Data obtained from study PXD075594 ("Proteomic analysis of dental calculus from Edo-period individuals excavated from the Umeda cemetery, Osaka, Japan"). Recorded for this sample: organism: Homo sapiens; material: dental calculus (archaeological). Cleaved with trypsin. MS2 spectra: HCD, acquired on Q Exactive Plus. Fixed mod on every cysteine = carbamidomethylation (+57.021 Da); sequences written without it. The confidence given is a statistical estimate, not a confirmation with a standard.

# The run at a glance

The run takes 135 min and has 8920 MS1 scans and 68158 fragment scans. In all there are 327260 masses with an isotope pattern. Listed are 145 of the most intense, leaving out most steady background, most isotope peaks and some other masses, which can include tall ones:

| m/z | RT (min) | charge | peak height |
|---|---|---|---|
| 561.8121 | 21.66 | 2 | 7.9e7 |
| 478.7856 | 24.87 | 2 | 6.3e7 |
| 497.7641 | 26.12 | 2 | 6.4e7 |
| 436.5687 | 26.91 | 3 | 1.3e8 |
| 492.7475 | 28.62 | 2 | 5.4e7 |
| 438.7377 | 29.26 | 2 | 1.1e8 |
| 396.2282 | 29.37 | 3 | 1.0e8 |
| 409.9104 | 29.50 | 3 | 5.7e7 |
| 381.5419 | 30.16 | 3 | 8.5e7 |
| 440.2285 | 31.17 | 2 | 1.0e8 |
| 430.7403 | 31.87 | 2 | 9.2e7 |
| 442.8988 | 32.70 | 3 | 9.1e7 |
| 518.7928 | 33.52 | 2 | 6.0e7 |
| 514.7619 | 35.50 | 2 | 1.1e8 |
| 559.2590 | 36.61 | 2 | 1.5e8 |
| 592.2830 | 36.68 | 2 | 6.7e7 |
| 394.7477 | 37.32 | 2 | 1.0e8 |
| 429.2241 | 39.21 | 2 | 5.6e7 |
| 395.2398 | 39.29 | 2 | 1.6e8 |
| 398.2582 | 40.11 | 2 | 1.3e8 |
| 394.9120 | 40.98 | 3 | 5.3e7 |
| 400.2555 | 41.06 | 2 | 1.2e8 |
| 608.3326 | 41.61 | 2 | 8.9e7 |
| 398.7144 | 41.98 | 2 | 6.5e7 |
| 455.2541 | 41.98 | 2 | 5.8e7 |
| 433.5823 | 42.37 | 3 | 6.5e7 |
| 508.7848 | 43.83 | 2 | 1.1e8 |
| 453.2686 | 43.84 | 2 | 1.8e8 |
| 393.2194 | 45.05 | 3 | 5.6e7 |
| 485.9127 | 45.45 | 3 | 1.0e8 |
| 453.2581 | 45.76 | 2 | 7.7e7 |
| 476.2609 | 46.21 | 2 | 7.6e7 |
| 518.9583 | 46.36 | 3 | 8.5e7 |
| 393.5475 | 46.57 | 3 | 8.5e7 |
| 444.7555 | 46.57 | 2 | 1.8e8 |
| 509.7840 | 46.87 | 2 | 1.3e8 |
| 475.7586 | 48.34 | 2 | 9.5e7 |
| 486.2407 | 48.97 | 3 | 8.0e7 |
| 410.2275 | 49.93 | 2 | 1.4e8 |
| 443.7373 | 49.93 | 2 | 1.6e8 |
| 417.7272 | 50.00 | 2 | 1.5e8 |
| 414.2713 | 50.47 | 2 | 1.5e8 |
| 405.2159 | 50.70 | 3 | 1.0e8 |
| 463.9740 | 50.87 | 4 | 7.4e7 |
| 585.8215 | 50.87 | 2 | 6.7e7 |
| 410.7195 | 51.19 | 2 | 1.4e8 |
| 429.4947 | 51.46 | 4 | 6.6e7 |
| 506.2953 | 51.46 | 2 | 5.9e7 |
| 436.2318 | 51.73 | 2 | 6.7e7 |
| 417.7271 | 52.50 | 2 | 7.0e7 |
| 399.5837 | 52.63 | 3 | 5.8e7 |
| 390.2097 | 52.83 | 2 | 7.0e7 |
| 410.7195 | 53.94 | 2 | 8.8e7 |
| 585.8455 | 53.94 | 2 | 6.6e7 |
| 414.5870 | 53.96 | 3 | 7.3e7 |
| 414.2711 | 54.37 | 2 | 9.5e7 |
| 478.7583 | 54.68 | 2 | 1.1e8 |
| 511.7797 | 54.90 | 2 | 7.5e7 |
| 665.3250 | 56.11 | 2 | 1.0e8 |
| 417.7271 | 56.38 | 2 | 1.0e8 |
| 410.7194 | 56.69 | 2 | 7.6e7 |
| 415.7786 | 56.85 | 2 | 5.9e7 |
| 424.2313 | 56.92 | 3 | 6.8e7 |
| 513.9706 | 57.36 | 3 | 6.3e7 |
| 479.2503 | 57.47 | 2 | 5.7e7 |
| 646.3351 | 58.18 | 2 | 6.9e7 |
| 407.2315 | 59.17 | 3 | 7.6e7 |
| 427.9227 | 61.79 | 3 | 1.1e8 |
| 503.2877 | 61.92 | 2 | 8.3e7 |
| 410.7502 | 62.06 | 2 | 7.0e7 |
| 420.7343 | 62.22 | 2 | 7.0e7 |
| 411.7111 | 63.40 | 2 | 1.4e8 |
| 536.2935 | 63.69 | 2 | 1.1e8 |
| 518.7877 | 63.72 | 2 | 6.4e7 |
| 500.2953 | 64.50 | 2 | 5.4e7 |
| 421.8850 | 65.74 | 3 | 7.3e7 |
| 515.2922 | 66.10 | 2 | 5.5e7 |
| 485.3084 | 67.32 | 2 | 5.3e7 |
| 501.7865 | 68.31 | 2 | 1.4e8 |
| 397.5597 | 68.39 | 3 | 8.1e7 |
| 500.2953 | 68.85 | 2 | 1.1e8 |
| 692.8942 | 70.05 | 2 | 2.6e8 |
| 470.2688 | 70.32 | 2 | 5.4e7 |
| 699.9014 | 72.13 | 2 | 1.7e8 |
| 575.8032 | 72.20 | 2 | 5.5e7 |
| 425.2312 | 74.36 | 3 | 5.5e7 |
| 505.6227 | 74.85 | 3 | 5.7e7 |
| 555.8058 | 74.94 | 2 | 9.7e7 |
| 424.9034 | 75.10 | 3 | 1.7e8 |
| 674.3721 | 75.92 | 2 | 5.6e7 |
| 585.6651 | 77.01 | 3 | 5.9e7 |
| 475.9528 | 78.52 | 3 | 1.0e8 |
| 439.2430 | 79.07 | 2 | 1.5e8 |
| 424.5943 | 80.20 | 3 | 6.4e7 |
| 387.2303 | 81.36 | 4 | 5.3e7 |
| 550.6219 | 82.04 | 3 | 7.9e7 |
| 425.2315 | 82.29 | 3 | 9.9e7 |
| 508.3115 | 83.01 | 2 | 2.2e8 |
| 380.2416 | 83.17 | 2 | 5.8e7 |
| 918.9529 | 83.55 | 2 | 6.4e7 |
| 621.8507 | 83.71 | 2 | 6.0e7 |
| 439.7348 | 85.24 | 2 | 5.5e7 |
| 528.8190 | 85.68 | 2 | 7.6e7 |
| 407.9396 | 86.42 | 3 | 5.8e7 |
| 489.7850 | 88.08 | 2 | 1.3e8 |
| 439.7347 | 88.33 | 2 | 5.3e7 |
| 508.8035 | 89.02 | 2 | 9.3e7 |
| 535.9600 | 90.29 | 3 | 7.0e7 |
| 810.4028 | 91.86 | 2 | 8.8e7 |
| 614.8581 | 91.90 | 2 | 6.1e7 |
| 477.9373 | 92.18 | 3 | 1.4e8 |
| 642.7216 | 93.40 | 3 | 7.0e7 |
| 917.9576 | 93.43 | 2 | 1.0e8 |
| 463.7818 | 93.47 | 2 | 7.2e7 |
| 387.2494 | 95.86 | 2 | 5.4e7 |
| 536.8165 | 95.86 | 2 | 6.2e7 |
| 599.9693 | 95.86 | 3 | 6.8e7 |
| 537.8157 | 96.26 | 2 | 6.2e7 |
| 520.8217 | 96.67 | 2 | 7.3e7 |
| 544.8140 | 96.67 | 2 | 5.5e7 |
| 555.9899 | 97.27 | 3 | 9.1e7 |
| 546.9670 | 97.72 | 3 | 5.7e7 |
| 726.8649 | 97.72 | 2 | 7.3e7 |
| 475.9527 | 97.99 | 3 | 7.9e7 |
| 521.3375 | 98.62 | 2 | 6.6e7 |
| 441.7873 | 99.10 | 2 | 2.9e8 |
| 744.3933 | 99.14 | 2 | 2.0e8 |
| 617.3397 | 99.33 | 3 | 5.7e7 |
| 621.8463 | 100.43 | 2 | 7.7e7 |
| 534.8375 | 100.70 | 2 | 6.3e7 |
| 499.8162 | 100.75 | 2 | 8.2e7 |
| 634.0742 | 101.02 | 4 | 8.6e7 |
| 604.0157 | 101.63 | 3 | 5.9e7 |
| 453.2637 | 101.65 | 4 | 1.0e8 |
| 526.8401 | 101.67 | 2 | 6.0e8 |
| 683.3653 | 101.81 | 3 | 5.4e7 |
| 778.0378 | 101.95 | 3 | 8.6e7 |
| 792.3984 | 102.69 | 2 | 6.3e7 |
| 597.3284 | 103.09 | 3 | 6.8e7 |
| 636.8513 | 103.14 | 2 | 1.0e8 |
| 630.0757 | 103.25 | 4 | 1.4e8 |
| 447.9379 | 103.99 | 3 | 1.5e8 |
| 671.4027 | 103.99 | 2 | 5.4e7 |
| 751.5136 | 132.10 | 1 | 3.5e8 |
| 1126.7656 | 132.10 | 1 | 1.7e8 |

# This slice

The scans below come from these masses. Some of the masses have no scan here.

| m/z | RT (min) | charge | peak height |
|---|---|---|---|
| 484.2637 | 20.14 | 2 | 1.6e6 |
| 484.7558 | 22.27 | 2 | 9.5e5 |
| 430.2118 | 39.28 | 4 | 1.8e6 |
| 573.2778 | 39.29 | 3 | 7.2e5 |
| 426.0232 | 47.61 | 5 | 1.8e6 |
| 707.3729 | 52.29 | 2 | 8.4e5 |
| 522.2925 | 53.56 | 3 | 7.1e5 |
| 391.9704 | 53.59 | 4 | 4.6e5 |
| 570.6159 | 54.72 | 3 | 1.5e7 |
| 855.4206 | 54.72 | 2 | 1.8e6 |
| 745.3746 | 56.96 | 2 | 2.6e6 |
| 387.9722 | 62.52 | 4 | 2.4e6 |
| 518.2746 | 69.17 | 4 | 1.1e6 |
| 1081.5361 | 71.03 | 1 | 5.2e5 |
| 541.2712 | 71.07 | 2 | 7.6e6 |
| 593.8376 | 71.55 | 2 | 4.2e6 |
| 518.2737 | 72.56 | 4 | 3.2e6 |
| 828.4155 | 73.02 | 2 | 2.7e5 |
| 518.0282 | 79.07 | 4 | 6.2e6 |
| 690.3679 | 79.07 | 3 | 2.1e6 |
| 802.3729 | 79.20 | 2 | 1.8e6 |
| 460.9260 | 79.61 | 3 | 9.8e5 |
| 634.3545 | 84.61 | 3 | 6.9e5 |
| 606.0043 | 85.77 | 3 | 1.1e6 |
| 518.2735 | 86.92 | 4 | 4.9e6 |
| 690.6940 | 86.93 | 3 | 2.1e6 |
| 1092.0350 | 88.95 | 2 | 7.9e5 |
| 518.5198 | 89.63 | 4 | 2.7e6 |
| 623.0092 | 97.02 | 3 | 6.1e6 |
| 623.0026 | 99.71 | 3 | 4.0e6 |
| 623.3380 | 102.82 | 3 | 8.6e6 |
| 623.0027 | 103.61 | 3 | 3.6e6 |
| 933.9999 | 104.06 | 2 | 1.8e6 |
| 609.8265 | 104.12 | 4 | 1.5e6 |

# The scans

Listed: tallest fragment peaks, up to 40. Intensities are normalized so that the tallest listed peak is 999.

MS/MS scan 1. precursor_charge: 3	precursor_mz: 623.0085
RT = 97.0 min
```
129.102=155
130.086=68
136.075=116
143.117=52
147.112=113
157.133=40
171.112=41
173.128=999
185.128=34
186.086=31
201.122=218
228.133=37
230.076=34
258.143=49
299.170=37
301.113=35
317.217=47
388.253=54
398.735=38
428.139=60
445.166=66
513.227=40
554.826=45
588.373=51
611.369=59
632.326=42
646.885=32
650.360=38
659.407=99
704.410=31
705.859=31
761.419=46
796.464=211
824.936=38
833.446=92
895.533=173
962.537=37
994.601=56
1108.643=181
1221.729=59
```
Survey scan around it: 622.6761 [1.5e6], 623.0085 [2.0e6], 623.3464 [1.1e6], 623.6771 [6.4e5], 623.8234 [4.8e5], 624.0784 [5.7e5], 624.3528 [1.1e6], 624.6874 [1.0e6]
Ranked matches:
- SLGSDNAINVVHATVAGLK as its M+1 isotope (prob. 0.99)
What each peak is: 129.102 (y1-H2O) | 130.086 (y1-NH3) | 143.117 (int. LG-CO) | 147.112 (y1) | 157.133 (int. AI-CO) | 171.112 (int. LG) | 173.128 (a2) | 185.128 (int. AI) | 186.086 (int. NA) | 201.122 (b2) | 228.133 (int. IN) | 230.076 (int. DN) | 258.143 (b3) | 299.170 (int. NAI) | 301.113 (int. DNA) | 317.217 (y3) | 388.253 (y4) | 398.735 (y8++) | 554.826 (y11++) | 588.373 (y6) | 611.369 (y12++) | 646.885 (y13++) | 659.407 (y7) | 761.419 (y15++) | 796.464 (y8) | 824.936 (y17-NH3++) | 833.446 (y17++) | 895.533 (y9) | 994.601 (y10) | 1108.643 (y11) | 1221.729 (y12)

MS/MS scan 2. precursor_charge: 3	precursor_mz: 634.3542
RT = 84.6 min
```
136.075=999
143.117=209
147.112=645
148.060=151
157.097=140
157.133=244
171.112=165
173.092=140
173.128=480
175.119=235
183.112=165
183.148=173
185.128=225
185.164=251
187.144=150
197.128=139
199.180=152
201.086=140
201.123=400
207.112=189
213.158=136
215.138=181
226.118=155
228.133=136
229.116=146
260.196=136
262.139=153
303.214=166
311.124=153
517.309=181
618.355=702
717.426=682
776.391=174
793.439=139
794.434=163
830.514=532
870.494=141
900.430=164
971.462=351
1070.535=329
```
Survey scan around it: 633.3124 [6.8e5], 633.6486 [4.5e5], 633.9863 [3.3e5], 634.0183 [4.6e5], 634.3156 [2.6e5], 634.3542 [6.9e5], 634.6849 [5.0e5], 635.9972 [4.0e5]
Ranked matches:
- LKEGDEVEAVIVTVDRK as its M+1 isotope (prob. 0.99)
What each peak is: 147.112 (y1) | 303.214 (y2) | 517.309 (y4) | 618.355 (y5) | 717.426 (y6) | 830.514 (y7) | 900.430 (b8) | 971.462 (b9) | 1070.535 (b10)

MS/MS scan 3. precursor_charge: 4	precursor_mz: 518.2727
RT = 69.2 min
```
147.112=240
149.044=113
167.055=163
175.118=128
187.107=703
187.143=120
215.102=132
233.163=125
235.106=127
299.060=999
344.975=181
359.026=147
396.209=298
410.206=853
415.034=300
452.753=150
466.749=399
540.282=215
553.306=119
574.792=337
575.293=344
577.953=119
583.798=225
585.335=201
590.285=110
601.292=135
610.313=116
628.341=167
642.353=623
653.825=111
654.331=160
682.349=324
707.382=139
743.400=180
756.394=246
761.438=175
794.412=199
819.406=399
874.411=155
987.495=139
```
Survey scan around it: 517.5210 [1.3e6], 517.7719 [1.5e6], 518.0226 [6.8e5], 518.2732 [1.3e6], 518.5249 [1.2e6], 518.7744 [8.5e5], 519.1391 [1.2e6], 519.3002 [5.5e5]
Ranked matches:
- LTREQQLDVLN(+0.98)RTFHAGA (prob. 0.75)
What each peak is: 187.143 (a2) | 601.292 (y11++) | 628.341 (b5) | 756.394 (b6) | 874.411 (y8) | 987.495 (y9)

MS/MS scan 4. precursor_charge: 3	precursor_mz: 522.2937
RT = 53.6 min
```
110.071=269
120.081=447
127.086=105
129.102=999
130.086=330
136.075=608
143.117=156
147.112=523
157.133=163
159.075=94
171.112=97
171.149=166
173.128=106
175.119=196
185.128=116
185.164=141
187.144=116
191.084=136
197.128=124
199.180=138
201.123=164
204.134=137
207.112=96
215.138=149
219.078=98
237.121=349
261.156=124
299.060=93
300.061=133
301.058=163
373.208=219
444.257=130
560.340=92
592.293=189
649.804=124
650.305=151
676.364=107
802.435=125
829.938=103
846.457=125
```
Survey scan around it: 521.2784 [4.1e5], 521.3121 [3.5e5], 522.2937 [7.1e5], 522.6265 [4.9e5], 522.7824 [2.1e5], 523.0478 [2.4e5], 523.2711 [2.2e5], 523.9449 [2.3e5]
Ranked matches:
- M(+15.99)ANLVLAGRIHPEK (prob. 0.90)
What each peak is: 110.071 (imm. H) | 129.102 (y1-H2O) | 130.086 (y1-NH3) | 147.112 (y1) | 191.084 (a2) | 219.078 (b2) | 373.208 (y3) | 560.340 (y10++)

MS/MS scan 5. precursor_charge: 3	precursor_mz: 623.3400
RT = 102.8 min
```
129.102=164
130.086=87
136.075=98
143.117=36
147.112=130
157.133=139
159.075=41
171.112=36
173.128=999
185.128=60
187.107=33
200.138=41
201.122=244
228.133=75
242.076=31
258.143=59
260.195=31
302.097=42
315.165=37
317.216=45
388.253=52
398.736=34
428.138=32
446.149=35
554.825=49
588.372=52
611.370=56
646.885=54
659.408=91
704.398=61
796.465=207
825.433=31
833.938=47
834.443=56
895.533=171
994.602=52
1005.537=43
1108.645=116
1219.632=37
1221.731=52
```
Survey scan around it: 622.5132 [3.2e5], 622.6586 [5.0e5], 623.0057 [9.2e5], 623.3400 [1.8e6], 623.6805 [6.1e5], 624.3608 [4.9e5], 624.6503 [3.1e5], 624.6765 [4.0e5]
Ranked matches:
- SLGSDN(+0.98)AINVVHATVAGLK as its M+1 isotope (prob. 0.90)
What each peak is: 129.102 (y1-H2O) | 130.086 (y1-NH3) | 143.117 (int. LG-CO) | 147.112 (y1) | 157.133 (int. AI-CO) | 171.112 (int. LG) | 173.128 (a2) | 185.128 (int. AI) | 200.138 (int. IN-CO) | 201.122 (b2) | 228.133 (int. IN) | 258.143 (b3) | 260.195 (y2) | 302.097 (int. DN(+0.98)A) | 317.216 (y3) | 388.253 (y4) | 398.736 (y8++) | 554.825 (y11++) | 588.372 (y6) | 611.370 (y12++) | 646.885 (y13++) | 659.408 (y7) | 704.398 (y14++) | 796.465 (y8) | 825.433 (y17-NH3++) | 833.938 (y17++) | 834.443 (y17++ M+1) | 895.533 (y9) | 994.602 (y10) | 1108.645 (y11) | 1221.731 (y12)

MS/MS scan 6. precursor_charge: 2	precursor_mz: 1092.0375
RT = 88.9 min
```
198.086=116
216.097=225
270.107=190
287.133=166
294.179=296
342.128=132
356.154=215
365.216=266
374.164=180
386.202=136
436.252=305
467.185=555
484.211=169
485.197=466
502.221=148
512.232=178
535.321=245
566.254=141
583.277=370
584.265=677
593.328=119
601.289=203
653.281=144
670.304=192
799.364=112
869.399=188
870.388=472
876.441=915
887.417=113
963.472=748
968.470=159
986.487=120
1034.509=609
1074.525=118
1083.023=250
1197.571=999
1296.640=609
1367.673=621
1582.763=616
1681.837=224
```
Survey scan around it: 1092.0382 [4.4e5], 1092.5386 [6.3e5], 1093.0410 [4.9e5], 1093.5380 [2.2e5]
Ranked matches:
- QGTSQVSQAVYASPADVEAFK (prob. 0.99)
What each peak is: 198.086 (int. SQ-H2O) | 216.097 (int. SQ) | 270.107 (b3-NH3) | 287.133 (b3) | 294.179 (y2) | 356.154 (b4-H2O) | 365.216 (y3) | 374.164 (b4) | 386.202 (int. VSQA) | 484.211 (b5-H2O) | 485.197 (b5-NH3) | 502.221 (b5) | 512.232 (int. PADVE) | 583.277 (b6-H2O) | 584.265 (b6-NH3) | 593.328 (y5) | 601.289 (b6) | 869.399 (b9-H2O) | 870.388 (b9-NH3) | 876.441 (y8) | 887.417 (b9) | 963.472 (y9) | 968.470 (b10-H2O) | 986.487 (b10) | 1034.509 (y10) | 1083.023 (p-H2O++) | 1197.571 (y11) | 1296.640 (y12) | 1367.673 (y13) | 1582.763 (y15) | 1681.837 (y16)

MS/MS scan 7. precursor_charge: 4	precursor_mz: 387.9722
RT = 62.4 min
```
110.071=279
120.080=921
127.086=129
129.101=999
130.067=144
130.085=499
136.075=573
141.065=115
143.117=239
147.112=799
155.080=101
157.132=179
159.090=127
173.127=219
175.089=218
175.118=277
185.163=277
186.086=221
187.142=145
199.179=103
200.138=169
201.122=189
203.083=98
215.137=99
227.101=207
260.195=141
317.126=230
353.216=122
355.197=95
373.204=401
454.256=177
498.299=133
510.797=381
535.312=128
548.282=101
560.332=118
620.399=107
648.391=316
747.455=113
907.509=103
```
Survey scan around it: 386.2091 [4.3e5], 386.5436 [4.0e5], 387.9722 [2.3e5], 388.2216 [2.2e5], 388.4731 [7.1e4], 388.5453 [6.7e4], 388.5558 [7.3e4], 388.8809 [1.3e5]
Compared with scan 4, this peptide measures about 16.00 Da lighter. The peaks in common include scan 4's y1, y3 and y10++. Shifted by that mass: that scan's b2 to 203.083.
Ranked matches:
- MANLVLAGRIHPEK (prob. 0.99)
What each peak is: 110.071 (imm. H) | 129.101 (y1-H2O) | 130.067 (y2-NH3++) | 130.085 (y1-NH3) | 147.112 (y1) | 175.089 (a2) | 203.083 (b2) | 317.126 (b3) | 355.197 (y3-H2O) | 373.204 (y3) | 454.256 (y8++) | 510.797 (y9++) | 560.332 (y10++) | 907.509 (y8)

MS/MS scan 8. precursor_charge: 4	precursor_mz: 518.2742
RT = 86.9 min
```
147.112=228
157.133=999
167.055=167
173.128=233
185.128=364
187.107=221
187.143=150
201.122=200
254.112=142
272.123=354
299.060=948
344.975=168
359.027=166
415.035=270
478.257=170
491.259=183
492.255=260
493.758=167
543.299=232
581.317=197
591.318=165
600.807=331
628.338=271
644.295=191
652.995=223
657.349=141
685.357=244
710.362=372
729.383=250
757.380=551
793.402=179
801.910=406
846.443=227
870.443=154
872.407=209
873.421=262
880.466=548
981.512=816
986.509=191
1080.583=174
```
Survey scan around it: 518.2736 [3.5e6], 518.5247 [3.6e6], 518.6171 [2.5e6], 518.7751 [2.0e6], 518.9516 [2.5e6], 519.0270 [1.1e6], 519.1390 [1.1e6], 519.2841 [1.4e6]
Ranked matches:
- LTREQQ(+0.98)LDVLNRTFHAGA (prob. 0.85)
What each peak is: 187.143 (a2) | 493.758 (y9++) | 543.299 (y10++) | 600.807 (y11++) | 628.338 (b5) | 652.995 (y17+++) | 657.349 (y12++) | 729.383 (a6) | 757.380 (b6) | 873.421 (y8) | 986.509 (y9)

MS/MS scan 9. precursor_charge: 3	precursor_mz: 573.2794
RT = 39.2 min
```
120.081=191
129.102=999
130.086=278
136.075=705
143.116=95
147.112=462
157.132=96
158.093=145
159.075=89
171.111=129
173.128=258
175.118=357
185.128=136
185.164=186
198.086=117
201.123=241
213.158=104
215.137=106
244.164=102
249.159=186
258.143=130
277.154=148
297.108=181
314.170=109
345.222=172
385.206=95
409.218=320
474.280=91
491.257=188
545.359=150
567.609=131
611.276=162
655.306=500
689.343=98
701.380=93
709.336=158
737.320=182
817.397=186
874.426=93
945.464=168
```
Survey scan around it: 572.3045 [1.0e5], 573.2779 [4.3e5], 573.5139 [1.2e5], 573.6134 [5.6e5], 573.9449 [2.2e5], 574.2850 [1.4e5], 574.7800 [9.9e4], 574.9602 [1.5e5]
Ranked matches:
- SGRFSSDRTISDYAR (prob. 0.90)
What each peak is: 120.081 (imm. F) | 136.075 (imm. Y) | 158.093 (y1-NH3) | 175.118 (y1) | 409.218 (y3) | 491.257 (y8++) | 611.276 (y5) | 655.306 (b12++) | 709.336 (y12++) | 737.320 (b7)

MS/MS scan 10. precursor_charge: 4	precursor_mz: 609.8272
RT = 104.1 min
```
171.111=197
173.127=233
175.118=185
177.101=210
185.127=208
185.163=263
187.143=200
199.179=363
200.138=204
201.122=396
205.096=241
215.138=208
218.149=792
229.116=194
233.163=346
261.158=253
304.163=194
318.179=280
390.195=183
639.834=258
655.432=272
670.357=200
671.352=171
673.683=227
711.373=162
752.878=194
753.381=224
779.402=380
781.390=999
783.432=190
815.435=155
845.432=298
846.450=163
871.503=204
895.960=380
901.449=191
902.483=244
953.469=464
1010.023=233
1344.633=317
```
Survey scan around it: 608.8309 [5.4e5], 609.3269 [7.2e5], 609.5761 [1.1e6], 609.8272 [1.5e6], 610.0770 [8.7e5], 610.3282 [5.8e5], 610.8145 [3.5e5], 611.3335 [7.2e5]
Ranked matches:
- VGFLLDTKGPEIRTELFEGDAK as its M+1 isotope (prob. 0.99)
What each peak is: 177.101 (int. GF-CO) | 200.138 (y2-H2O) | 201.122 (y2-NH3) | 205.096 (int. GF) | 218.149 (y2) | 229.116 (int. LD) | 233.163 (int. FL-CO) | 261.158 (int. FL) | 304.163 (b3) | 318.179 (int. GFL) | 390.195 (y4) | 639.834 (y11++) | 673.683 (y18+++) | 711.373 (y19+++) | 752.878 (y13++) | 753.381 (y13++ M+1) | 781.390 (y14++) | 845.432 (y15++) | 895.960 (y16++) | 953.469 (y17++) | 1010.023 (y18++)

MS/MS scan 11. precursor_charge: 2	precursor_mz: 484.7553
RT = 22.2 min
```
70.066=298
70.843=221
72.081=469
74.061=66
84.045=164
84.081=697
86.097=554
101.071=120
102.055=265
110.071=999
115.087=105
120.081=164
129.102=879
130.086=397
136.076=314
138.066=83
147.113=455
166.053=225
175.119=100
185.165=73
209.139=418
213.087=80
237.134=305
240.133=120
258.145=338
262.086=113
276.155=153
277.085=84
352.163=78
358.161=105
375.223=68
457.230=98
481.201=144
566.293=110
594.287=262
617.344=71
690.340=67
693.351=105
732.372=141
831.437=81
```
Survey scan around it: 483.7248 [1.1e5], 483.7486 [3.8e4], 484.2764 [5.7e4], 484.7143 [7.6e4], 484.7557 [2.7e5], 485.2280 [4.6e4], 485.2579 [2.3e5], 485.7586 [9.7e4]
Ranked matches:
- HVDELVQ(+0.98)K (prob. 0.99)
What each peak is: 72.081 (imm. V) | 84.045 (imm. E-H2O) | 84.081 (imm. K-NH3) | 86.097 (imm. L/I) | 102.055 (imm. E) | 110.071 (imm. H) | 129.102 (y1-H2O) | 130.086 (y1-NH3) | 147.113 (y1) | 209.139 (a2) | 237.134 (b2) | 258.145 (y2-H2O) | 276.155 (y2) | 352.163 (b3) | 358.161 (int. DEL) | 375.223 (y3) | 457.230 (int. VDEL) | 481.201 (b4) | 566.293 (a5) | 594.287 (b5) | 617.344 (y5) | 693.351 (b6) | 732.372 (y6) | 831.437 (y7)

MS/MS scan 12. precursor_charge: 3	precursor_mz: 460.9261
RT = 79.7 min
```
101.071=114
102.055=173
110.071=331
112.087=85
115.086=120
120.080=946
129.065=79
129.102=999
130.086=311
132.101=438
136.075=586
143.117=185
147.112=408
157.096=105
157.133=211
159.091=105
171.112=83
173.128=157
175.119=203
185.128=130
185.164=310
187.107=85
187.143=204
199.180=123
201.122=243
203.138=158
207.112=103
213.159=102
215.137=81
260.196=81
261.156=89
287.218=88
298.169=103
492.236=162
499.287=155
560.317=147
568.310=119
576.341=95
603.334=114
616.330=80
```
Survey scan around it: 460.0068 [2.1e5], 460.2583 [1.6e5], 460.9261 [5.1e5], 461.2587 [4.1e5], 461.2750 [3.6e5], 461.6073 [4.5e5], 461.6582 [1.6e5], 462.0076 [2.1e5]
Ranked matches:
- IVGVTDHVWLGGK (prob. 0.90)
What each peak is: 110.071 (imm. H) | 129.102 (y1-H2O) | 130.086 (y1-NH3) | 147.112 (y1) | 159.091 (imm. W) | 185.164 (a2) | 187.107 (y2-NH3) | 213.159 (b2) | 261.156 (y3) | 560.317 (y5)

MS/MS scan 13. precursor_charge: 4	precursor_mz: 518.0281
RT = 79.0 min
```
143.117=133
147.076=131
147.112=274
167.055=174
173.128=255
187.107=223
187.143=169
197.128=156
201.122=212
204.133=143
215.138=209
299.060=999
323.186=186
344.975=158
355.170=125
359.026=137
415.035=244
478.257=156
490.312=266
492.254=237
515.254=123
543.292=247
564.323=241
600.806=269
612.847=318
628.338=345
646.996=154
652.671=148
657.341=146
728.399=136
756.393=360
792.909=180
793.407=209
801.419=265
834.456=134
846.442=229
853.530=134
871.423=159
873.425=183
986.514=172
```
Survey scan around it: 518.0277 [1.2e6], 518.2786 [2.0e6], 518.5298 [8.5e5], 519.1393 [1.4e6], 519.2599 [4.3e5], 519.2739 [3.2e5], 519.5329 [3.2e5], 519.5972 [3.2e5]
Compared with scan 8, this peptide measures about 0.98 Da lighter. Recurring here: that scan's b5, y8, y9, y10++, y11++ and y12++. Shifted by that mass, divided by the ion's charge: scan 8's b6 to 756.393, y17+++ to 652.671.
Ranked matches:
- LTREQQLDVLNRTFHAGA (prob. 0.99)
What each peak is: 147.076 (y2) | 187.143 (a2) | 197.128 (b2-H2O) | 215.138 (b2) | 355.170 (y4) | 515.254 (int. TREQ) | 543.292 (y10++) | 600.806 (y11++) | 628.338 (b5) | 652.671 (y17+++) | 657.341 (y12++) | 728.399 (a6) | 756.393 (b6) | 873.425 (y8) | 986.514 (y9)

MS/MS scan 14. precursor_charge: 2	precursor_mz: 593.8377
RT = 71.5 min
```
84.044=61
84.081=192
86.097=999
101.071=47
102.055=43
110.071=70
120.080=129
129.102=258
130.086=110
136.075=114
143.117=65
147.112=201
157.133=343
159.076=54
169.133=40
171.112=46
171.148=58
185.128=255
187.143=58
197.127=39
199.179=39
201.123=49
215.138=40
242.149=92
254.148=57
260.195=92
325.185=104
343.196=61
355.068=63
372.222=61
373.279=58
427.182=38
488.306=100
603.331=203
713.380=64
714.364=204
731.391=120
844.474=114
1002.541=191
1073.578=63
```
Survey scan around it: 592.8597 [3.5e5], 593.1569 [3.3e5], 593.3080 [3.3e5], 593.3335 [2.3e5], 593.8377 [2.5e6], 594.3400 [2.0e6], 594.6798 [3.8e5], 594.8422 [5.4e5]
Ranked matches:
- LAGTIQN(+0.98)DILK (prob. 0.99)
What each peak is: 84.044 (imm. Q-NH3) | 84.081 (imm. K-NH3) | 86.097 (imm. L/I) | 101.071 (imm. Q) | 129.102 (y1-H2O) | 130.086 (y1-NH3) | 147.112 (y1) | 157.133 (a2) | 159.076 (int. GT) | 185.128 (b2) | 187.143 (int. TI-CO) | 197.127 (int. TI-H2O) | 215.138 (int. TI) | 242.149 (b3) | 260.195 (y2) | 325.185 (b4-H2O) | 343.196 (b4) | 373.279 (y3) | 488.306 (y4) | 603.331 (y5) | 713.380 (y6-H2O) | 714.364 (y6-NH3) | 731.391 (y6) | 844.474 (y7) | 1002.541 (y9) | 1073.578 (y10)

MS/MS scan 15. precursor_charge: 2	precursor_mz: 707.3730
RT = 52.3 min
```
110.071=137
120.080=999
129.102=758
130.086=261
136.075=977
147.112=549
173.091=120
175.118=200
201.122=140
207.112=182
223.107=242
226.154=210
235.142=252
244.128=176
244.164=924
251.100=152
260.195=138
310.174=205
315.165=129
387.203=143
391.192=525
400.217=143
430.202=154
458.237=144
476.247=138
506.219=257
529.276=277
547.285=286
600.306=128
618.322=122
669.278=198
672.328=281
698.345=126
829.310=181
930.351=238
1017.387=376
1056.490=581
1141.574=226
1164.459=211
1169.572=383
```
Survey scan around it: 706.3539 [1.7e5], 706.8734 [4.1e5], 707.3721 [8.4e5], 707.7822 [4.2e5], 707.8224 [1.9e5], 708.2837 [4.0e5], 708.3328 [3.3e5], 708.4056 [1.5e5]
Ranked matches:
- RDDLATPGTELPK as its M+1 isotope (prob. 0.85)
What each peak is: 129.102 (y1-H2O) | 130.086 (y1-NH3) | 147.112 (y1) | 226.154 (y2-H2O) | 244.164 (y2) | 672.328 (b6) | 1056.490 (b10) | 1141.574 (a11) | 1169.572 (b11)

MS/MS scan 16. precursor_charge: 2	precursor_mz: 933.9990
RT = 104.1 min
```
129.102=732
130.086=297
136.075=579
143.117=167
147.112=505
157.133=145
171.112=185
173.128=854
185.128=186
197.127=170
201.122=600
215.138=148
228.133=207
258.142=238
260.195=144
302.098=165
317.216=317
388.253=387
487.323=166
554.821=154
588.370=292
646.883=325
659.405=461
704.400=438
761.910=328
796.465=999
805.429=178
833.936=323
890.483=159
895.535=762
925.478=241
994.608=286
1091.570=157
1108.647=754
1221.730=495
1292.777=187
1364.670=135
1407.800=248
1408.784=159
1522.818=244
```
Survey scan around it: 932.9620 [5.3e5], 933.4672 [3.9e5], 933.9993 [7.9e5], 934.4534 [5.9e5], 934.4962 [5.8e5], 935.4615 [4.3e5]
Ranked matches:
- SLGSDN(+0.98)AINVVHATVAGLK (prob. 0.99)
What each peak is: 129.102 (y1-H2O) | 130.086 (y1-NH3) | 143.117 (int. LG-CO) | 147.112 (y1) | 157.133 (int. AI-CO) | 171.112 (int. LG) | 173.128 (a2) | 185.128 (int. AI) | 201.122 (b2) | 228.133 (int. IN) | 258.142 (b3) | 260.195 (y2) | 302.098 (int. DN(+0.98)A) | 317.216 (y3) | 388.253 (y4) | 487.323 (y5) | 554.821 (y11++) | 588.370 (y6) | 646.883 (y13++) | 659.405 (y7) | 704.400 (y14++) | 761.910 (y15++) | 796.465 (y8) | 805.429 (y16++) | 833.936 (y17++) | 890.483 (y18++) | 895.535 (y9) | 925.478 (p-NH3++) | 994.608 (y10) | 1108.647 (y11) | 1221.730 (y12) | 1292.777 (y13) | 1407.800 (y14) | 1522.818 (y15)

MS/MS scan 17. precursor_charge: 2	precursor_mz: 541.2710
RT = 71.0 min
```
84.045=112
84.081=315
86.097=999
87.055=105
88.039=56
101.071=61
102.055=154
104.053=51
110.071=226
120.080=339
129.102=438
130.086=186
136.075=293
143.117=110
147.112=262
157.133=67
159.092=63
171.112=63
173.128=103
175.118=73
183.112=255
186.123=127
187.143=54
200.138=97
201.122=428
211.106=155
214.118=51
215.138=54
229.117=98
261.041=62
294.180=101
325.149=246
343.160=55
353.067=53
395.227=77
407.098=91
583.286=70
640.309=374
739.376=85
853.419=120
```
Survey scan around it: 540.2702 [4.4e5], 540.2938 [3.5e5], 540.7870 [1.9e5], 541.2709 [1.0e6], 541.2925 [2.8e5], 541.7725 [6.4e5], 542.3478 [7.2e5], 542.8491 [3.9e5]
Ranked matches:
- EVNVGGMTFK (prob. 0.99)
What each peak is: 84.045 (imm. E-H2O) | 84.081 (imm. K-NH3) | 87.055 (imm. N) | 102.055 (a1) | 104.053 (imm. M) | 120.080 (imm. F) | 129.102 (y1-H2O) | 130.086 (y1-NH3) | 147.112 (y1) | 186.123 (int. VN-CO) | 201.122 (a2) | 211.106 (b2-H2O) | 214.118 (int. VN) | 229.117 (b2) | 294.180 (y2) | 325.149 (b3-H2O) | 343.160 (b3) | 395.227 (y3) | 583.286 (y5) | 640.309 (y6) | 739.376 (y7) | 853.419 (y8)

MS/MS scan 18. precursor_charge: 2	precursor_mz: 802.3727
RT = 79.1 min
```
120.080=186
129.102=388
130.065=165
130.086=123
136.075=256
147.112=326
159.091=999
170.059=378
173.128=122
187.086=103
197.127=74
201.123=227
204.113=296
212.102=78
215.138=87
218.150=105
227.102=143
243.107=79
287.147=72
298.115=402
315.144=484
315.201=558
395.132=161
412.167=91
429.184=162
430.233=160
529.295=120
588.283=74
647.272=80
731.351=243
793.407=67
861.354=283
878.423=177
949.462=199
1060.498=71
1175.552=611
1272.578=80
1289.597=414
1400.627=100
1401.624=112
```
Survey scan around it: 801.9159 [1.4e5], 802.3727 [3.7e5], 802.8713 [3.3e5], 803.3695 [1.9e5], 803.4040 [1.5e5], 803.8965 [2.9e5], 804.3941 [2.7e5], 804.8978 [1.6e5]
Ranked matches:
- WQNPEAFSDVDPAK (prob. 0.99)
What each peak is: 120.080 (imm. F) | 129.102 (y1-H2O) | 130.086 (y1-NH3) | 147.112 (y1) | 159.091 (imm. W) | 201.123 (y2-NH3) | 212.102 (int. NP) | 218.150 (y2) | 227.102 (int. PE) | 243.107 (int. QN) | 287.147 (a2) | 298.115 (b2-NH3) | 315.144 (b2) | 315.201 (y3) | 429.184 (b3) | 430.233 (y4) | 529.295 (y5) | 588.283 (y11++) | 731.351 (y7) | 878.423 (y8) | 949.462 (y9) | 1060.498 (y10-H2O) | 1175.552 (y11) | 1272.578 (y12-NH3) | 1289.597 (y12) | 1400.627 (y13-NH3) | 1401.624 (y13-NH3 M+1)

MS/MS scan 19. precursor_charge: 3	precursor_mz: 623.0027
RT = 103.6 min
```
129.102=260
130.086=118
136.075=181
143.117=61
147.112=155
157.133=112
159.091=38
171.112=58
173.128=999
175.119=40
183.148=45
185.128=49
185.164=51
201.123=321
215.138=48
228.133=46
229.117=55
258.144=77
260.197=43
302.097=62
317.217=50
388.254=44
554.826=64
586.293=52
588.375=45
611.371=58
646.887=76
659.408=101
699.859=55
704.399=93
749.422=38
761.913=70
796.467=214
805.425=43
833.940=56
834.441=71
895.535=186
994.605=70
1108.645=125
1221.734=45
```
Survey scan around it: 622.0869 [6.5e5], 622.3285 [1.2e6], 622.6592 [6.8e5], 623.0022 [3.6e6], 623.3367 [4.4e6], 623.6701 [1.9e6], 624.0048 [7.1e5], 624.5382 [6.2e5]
Same neutral mass as scan 16, in a different charge state and at about the same time. Recurring here: that scan's y11, y11++, y12, y13++, y14++, y15++, y16++ and y17++.
Ranked matches:
- SLGSDN(+0.98)AINVVHATVAGLK (prob. 0.98)
What each peak is: 129.102 (y1-H2O) | 130.086 (y1-NH3) | 143.117 (int. LG-CO) | 147.112 (y1) | 157.133 (int. AI-CO) | 171.112 (int. LG) | 173.128 (a2) | 185.128 (int. AI) | 201.123 (b2) | 228.133 (int. IN) | 258.144 (b3) | 260.197 (y2) | 302.097 (int. DN(+0.98)A) | 317.217 (y3) | 388.254 (y4) | 554.826 (y11++) | 588.375 (y6) | 611.371 (y12++) | 646.887 (y13++) | 659.408 (y7) | 704.399 (y14++) | 761.913 (y15++) | 796.467 (y8) | 805.425 (y16++) | 833.940 (y17++) | 834.441 (y17++ M+1) | 895.535 (y9) | 994.605 (y10) | 1108.645 (y11) | 1221.734 (y12)

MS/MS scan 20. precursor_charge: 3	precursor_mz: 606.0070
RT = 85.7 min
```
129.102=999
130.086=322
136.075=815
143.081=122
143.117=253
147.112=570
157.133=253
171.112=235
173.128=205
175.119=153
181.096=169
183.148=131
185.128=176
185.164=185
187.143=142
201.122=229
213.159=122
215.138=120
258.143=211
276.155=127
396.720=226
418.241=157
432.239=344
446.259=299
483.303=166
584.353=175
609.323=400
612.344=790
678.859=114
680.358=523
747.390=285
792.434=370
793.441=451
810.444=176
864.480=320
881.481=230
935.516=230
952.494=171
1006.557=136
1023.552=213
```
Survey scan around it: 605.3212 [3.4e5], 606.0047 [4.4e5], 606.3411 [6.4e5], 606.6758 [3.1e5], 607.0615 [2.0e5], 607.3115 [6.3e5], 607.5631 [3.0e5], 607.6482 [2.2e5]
Ranked matches:
- RIVNEPTAAALAYGLEK (prob. 0.90)
What each peak is: 129.102 (y1-H2O) | 130.086 (y1-NH3) | 136.075 (imm. Y) | 143.081 (int. AA) | 143.117 (int. GL-CO) | 147.112 (y1) | 157.133 (int. AL-CO) | 171.112 (int. GL) | 185.128 (int. AL) | 185.164 (int. IV-CO) | 213.159 (int. IV) | 258.143 (y2-H2O) | 276.155 (y2) | 396.720 (b7-H2O++) | 432.239 (b8-H2O++) | 446.259 (y4) | 483.303 (b4) | 584.353 (a5) | 609.323 (y5) | 612.344 (b5) | 680.358 (y6) | 792.434 (b7-H2O) | 793.441 (y7) | 810.444 (b7) | 864.480 (y8) | 881.481 (b8) | 935.516 (y9) | 1006.557 (y10) | 1023.552 (b10)

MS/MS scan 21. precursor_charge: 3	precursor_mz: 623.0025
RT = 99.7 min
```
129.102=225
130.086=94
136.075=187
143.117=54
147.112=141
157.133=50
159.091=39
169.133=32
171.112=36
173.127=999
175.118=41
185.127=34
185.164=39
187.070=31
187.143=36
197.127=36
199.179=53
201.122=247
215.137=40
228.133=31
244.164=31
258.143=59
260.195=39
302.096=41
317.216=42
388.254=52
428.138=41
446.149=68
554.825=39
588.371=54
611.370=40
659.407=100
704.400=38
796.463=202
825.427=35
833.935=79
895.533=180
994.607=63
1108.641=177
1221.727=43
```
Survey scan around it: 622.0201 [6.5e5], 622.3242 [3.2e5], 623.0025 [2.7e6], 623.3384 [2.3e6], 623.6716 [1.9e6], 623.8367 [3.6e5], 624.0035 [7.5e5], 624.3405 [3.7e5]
The same precursor as scan 19, but 4 min earlier. Shared peaks include that scan's y9, y10, y11, y11++, y12, y12++, y14++ and y17++.
Ranked matches:
- SLGSDN(+0.98)AINVVHATVAGLK (prob. 0.95)
What each peak is: 129.102 (y1-H2O) | 130.086 (y1-NH3) | 143.117 (int. LG-CO) | 147.112 (y1) | 157.133 (int. AI-CO) | 171.112 (int. LG) | 173.127 (a2) | 185.127 (int. AI) | 187.070 (int. N(+0.98)A) | 201.122 (b2) | 228.133 (int. IN) | 244.164 (y5++) | 258.143 (b3) | 260.195 (y2) | 302.096 (int. DN(+0.98)A) | 317.216 (y3) | 388.254 (y4) | 554.825 (y11++) | 588.371 (y6) | 611.370 (y12++) | 659.407 (y7) | 704.400 (y14++) | 796.463 (y8) | 825.427 (y17-NH3++) | 833.935 (y17++) | 895.533 (y9) | 994.607 (y10) | 1108.641 (y11) | 1221.727 (y12)

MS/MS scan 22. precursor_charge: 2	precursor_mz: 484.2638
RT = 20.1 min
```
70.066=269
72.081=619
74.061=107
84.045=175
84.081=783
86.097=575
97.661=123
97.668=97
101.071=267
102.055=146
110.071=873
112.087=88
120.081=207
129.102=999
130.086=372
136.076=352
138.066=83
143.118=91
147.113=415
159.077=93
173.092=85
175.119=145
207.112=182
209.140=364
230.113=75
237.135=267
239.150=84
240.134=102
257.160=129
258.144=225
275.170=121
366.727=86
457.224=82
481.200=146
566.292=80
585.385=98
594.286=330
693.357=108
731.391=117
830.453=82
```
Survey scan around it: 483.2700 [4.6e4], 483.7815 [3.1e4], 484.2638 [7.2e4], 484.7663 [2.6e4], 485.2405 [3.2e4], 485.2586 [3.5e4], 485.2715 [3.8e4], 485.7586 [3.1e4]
Against scan 11, the neutral mass is about 0.98 Da lighter. Recurring here: scan 11's b2, b4, b5, b6 and y1. Moved by the same mass: scan 11's y2 to 275.170, y6 to 731.391, y7 to 830.453.
Ranked matches:
- HVDELVQK (prob. 0.99)
What each peak is: 72.081 (imm. V) | 84.045 (imm. E-H2O) | 84.081 (imm. K-NH3) | 86.097 (imm. L/I) | 101.071 (imm. Q) | 102.055 (imm. E) | 110.071 (imm. H) | 129.102 (y1-H2O) | 130.086 (y1-NH3) | 147.113 (y1) | 209.140 (a2) | 237.135 (b2) | 257.160 (y2-H2O) | 258.144 (y2-NH3) | 275.170 (y2) | 457.224 (int. VDEL) | 481.200 (b4) | 566.292 (a5) | 594.286 (b5) | 693.357 (b6) | 731.391 (y6) | 830.453 (y7)

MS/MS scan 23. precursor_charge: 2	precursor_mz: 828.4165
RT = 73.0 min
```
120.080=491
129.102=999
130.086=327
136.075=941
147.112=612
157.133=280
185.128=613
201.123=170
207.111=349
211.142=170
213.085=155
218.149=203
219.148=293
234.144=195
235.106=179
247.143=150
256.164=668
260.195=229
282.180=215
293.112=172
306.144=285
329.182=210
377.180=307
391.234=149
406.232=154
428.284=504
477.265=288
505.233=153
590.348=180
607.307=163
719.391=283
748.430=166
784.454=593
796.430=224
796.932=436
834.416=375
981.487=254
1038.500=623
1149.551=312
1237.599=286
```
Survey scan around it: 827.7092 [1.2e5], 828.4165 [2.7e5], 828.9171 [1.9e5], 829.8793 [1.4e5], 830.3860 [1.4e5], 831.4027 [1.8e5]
Ranked matches:
- IAAYAQGFDEIATASK (prob. 0.99)
What each peak is: 120.080 (imm. F) | 129.102 (y1-H2O) | 130.086 (y1-NH3) | 136.075 (imm. Y) | 147.112 (y1) | 157.133 (a2) | 185.128 (b2) | 207.111 (int. AY-CO) | 234.144 (y2) | 235.106 (int. AY) | 256.164 (b3) | 306.144 (int. AAY) | 377.180 (int. AAYA) | 406.232 (y4) | 477.265 (y5) | 590.348 (y6) | 719.391 (y7) | 834.416 (y8) | 981.487 (y9) | 1038.500 (y10) | 1237.599 (y12)

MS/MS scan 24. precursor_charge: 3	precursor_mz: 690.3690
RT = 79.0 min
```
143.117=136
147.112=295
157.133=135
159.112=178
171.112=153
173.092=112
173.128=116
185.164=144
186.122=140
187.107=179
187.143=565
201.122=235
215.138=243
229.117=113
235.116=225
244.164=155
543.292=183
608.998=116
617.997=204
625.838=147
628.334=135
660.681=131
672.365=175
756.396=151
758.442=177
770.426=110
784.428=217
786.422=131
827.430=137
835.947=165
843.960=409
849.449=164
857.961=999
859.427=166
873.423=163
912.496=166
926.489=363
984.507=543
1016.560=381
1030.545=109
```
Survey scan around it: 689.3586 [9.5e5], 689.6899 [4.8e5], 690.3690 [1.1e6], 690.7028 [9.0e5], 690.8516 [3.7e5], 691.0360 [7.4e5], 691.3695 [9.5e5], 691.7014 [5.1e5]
The same neutral mass as scan 13, in a different charge state and at about the same time. Shared peaks include scan 13's b2, b5, b6, y8 and y10++.
Ranked matches:
- LTREQQLDVLNRTFHAGA (prob. 0.99)
What each peak is: 186.122 (b3++) | 187.143 (a2) | 201.122 (int. LD-CO) | 215.138 (b2) | 229.117 (int. LD) | 543.292 (y10++) | 628.334 (b5) | 756.396 (b6) | 784.428 (b13++) | 849.449 (b14-NH3++) | 857.961 (b14++) | 873.423 (y8) | 926.489 (b15++) | 984.507 (b8)

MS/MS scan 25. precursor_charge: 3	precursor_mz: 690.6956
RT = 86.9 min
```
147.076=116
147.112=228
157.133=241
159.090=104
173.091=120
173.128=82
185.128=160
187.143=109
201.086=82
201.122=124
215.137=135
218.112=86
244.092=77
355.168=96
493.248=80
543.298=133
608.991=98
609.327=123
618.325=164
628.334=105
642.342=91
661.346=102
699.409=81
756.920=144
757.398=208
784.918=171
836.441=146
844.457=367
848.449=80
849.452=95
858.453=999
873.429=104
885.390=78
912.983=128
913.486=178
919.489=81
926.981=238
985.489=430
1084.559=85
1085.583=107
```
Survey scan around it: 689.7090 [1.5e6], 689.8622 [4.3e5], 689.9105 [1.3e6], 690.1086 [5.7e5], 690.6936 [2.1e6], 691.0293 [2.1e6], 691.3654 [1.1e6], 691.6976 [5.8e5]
The same neutral mass as scan 8, at another charge and at about the same time. The peaks in common include that scan's b5, y8 and y10++.
Ranked matches:
- LTREQQ(+0.98)LDVLNRTFHAGA (prob. 0.85)
- LTREQ(+0.98)QLDVLNRTFHAGA (prob. 0.10)
The peaks do not settle the modification site.
What each peak is for the leading candidate: 147.076 (y2) | 187.143 (a2) | 215.137 (b2) | 218.112 (y3) | 355.168 (y4) | 493.248 (b8++) | 543.298 (y10++) | 628.334 (b5) | 784.918 (b13++) | 849.452 (b14-H2O++) | 858.453 (b14++) | 873.429 (y8) | 926.981 (b15++) | 985.489 (b8) | 1084.559 (b9) | 1085.583 (y10)

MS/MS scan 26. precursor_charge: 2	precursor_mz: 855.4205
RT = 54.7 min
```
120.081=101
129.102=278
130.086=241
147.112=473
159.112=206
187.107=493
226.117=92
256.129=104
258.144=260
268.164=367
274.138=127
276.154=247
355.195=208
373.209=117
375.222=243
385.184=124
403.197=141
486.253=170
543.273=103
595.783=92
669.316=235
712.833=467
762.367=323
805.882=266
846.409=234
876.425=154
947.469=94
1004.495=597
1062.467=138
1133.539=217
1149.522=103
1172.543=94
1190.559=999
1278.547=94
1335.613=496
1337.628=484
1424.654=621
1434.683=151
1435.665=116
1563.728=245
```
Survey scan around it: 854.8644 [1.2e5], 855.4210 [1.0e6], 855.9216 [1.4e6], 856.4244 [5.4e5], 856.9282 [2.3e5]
Ranked matches:
- VSVSFGEGATREDVEK (prob. 0.99)
What each peak is: 120.081 (imm. F) | 129.102 (y1-H2O) | 130.086 (y1-NH3) | 147.112 (y1) | 159.112 (a2) | 187.107 (b2) | 256.129 (int. SVS-H2O) | 258.144 (y2-H2O) | 268.164 (b3-H2O) | 274.138 (int. SVS) | 276.154 (y2) | 355.195 (b4-H2O) | 373.209 (b4) | 375.222 (y3) | 595.783 (y11++) | 669.316 (y12++) | 712.833 (y13++) | 762.367 (y14++) | 805.882 (y15++) | 846.409 (p-H2O++) | 947.469 (y8) | 1004.495 (y9) | 1133.539 (y10) | 1172.543 (y11-H2O) | 1190.559 (y11) | 1335.613 (b13) | 1337.628 (y12) | 1424.654 (y13) | 1434.683 (b14) | 1563.728 (b15)

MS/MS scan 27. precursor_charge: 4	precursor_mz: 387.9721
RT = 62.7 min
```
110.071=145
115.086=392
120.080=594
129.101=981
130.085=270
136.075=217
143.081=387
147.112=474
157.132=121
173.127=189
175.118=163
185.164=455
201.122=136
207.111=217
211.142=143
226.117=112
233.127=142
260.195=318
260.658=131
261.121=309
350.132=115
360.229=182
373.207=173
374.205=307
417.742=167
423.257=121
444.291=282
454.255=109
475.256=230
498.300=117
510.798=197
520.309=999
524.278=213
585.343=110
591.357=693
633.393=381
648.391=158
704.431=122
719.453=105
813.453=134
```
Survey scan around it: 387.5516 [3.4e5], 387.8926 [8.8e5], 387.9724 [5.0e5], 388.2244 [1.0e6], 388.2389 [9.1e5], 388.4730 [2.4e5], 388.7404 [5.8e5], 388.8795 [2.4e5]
Same precursor as scan 7 and at about the same time. The peaks in common include that scan's y1, y3, y8++ and y9++.
Ranked matches:
- MANLVLAGRIHPEK (prob. 0.90)
What each peak is: 110.071 (imm. H) | 129.101 (y1-H2O) | 130.085 (y1-NH3) | 147.112 (y1) | 373.207 (y3) | 454.255 (y8++) | 510.798 (y9++) | 520.309 (b10++)

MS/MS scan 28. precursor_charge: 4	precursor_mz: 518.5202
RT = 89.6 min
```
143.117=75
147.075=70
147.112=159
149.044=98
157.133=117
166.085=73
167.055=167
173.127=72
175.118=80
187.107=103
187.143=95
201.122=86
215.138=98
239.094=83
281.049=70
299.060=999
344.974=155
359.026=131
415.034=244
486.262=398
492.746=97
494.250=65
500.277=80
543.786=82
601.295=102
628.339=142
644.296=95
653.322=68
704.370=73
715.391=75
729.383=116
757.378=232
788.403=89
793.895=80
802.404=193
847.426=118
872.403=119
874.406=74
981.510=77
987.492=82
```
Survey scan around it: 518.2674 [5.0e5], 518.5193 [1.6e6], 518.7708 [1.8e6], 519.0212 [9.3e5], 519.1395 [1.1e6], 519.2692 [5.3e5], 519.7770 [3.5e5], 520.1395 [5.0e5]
Compared with scan 8, this peptide measures about 0.98 Da heavier. The peaks in common include that scan's b5 and b6. Shifted by that mass, divided by the ion's charge: that scan's y8 to 874.406, y9 to 987.492, y9++ to 494.250, y10++ to 543.786, y11++ to 601.295.
Ranked matches:
- LTREQQ(+0.98)LDVLN(+0.98)RTFHAGA (prob. 0.95)
What each peak is: 147.075 (y2) | 187.143 (a2) | 215.138 (b2) | 486.262 (int. LN(+0.98)RT) | 494.250 (y9++) | 500.277 (b4) | 543.786 (y10++) | 601.295 (y11++) | 628.339 (b5) | 653.322 (y17+++) | 729.383 (a6) | 757.378 (b6) | 874.406 (y8) | 987.492 (y9)

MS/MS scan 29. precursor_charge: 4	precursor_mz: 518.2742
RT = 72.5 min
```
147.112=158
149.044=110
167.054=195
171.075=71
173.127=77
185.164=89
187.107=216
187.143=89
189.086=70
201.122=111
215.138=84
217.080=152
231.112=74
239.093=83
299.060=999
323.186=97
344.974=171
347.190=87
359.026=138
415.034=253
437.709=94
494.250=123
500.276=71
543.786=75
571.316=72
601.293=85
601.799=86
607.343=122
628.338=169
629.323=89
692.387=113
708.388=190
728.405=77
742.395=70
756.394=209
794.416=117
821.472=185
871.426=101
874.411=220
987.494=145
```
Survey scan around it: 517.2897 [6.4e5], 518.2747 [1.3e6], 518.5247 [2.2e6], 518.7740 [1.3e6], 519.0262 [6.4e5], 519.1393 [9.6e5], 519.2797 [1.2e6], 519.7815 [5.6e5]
Against scan 28, this peptide measures about 0.98 Da lighter. Shared peaks include that scan's b2, b4, b5, y8, y9, y9++, y10++ and y11++. Shifted by that mass: that scan's b6 to 756.394.
Ranked matches:
- LTREQQLDVLN(+0.98)RTFHAGA (prob. 0.80)
What each peak is: 187.143 (a2) | 215.138 (b2) | 437.709 (y8++) | 494.250 (y9++) | 500.276 (b4) | 543.786 (y10++) | 601.293 (y11++) | 601.799 (y11++ M+1) | 628.338 (b5) | 756.394 (b6) | 874.411 (y8) | 987.494 (y9)

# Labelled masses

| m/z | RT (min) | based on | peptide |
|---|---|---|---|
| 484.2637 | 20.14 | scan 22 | HVDELVQK |
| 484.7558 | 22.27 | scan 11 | HVDELVQ(+0.98)K |
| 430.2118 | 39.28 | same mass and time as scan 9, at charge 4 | SGRFSSDRTISDYAR |
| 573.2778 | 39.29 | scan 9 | SGRFSSDRTISDYAR |
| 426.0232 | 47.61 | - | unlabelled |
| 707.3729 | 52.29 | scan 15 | RDDLATPGTELPK as its M+1 isotope |
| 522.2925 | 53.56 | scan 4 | M(+15.99)ANLVLAGRIHPEK |
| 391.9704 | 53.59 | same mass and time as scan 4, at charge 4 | M(+15.99)ANLVLAGRIHPEK |
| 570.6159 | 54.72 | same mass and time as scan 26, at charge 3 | VSVSFGEGATREDVEK |
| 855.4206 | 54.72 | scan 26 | VSVSFGEGATREDVEK |
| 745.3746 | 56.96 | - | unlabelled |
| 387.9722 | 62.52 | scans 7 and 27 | MANLVLAGRIHPEK |
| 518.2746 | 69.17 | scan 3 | LTREQQLDVLN(+0.98)RTFHAGA (uncertain) |
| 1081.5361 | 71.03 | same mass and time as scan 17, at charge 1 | EVNVGGMTFK |
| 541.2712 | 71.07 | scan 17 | EVNVGGMTFK |
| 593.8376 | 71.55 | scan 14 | LAGTIQN(+0.98)DILK |
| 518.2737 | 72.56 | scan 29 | LTREQQLDVLN(+0.98)RTFHAGA (uncertain) |
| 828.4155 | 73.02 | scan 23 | IAAYAQGFDEIATASK |
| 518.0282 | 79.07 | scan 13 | LTREQQLDVLNRTFHAGA |
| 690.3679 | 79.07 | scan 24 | LTREQQLDVLNRTFHAGA |
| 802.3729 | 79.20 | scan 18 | WQNPEAFSDVDPAK |
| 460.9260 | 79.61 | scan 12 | IVGVTDHVWLGGK |
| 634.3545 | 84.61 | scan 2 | LKEGDEVEAVIVTVDRK as its M+1 isotope |
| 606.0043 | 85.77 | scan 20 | RIVNEPTAAALAYGLEK |
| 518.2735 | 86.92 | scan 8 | LTREQQ(+0.98)LDVLNRTFHAGA |
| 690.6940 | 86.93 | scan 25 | LTREQQ(+0.98)LDVLNRTFHAGA (site uncertain) |
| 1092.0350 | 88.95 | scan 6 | QGTSQVSQAVYASPADVEAFK |
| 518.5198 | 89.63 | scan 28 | LTREQQ(+0.98)LDVLN(+0.98)RTFHAGA |
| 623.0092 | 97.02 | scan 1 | SLGSDNAINVVHATVAGLK as its M+1 isotope |
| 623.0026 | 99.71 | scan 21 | SLGSDN(+0.98)AINVVHATVAGLK |
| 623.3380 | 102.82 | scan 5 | SLGSDN(+0.98)AINVVHATVAGLK as its M+1 isotope |
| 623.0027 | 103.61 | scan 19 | SLGSDN(+0.98)AINVVHATVAGLK |
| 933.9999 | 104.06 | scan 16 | SLGSDN(+0.98)AINVVHATVAGLK |
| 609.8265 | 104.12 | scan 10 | VGFLLDTKGPEIRTELFEGDAK as its M+1 isotope |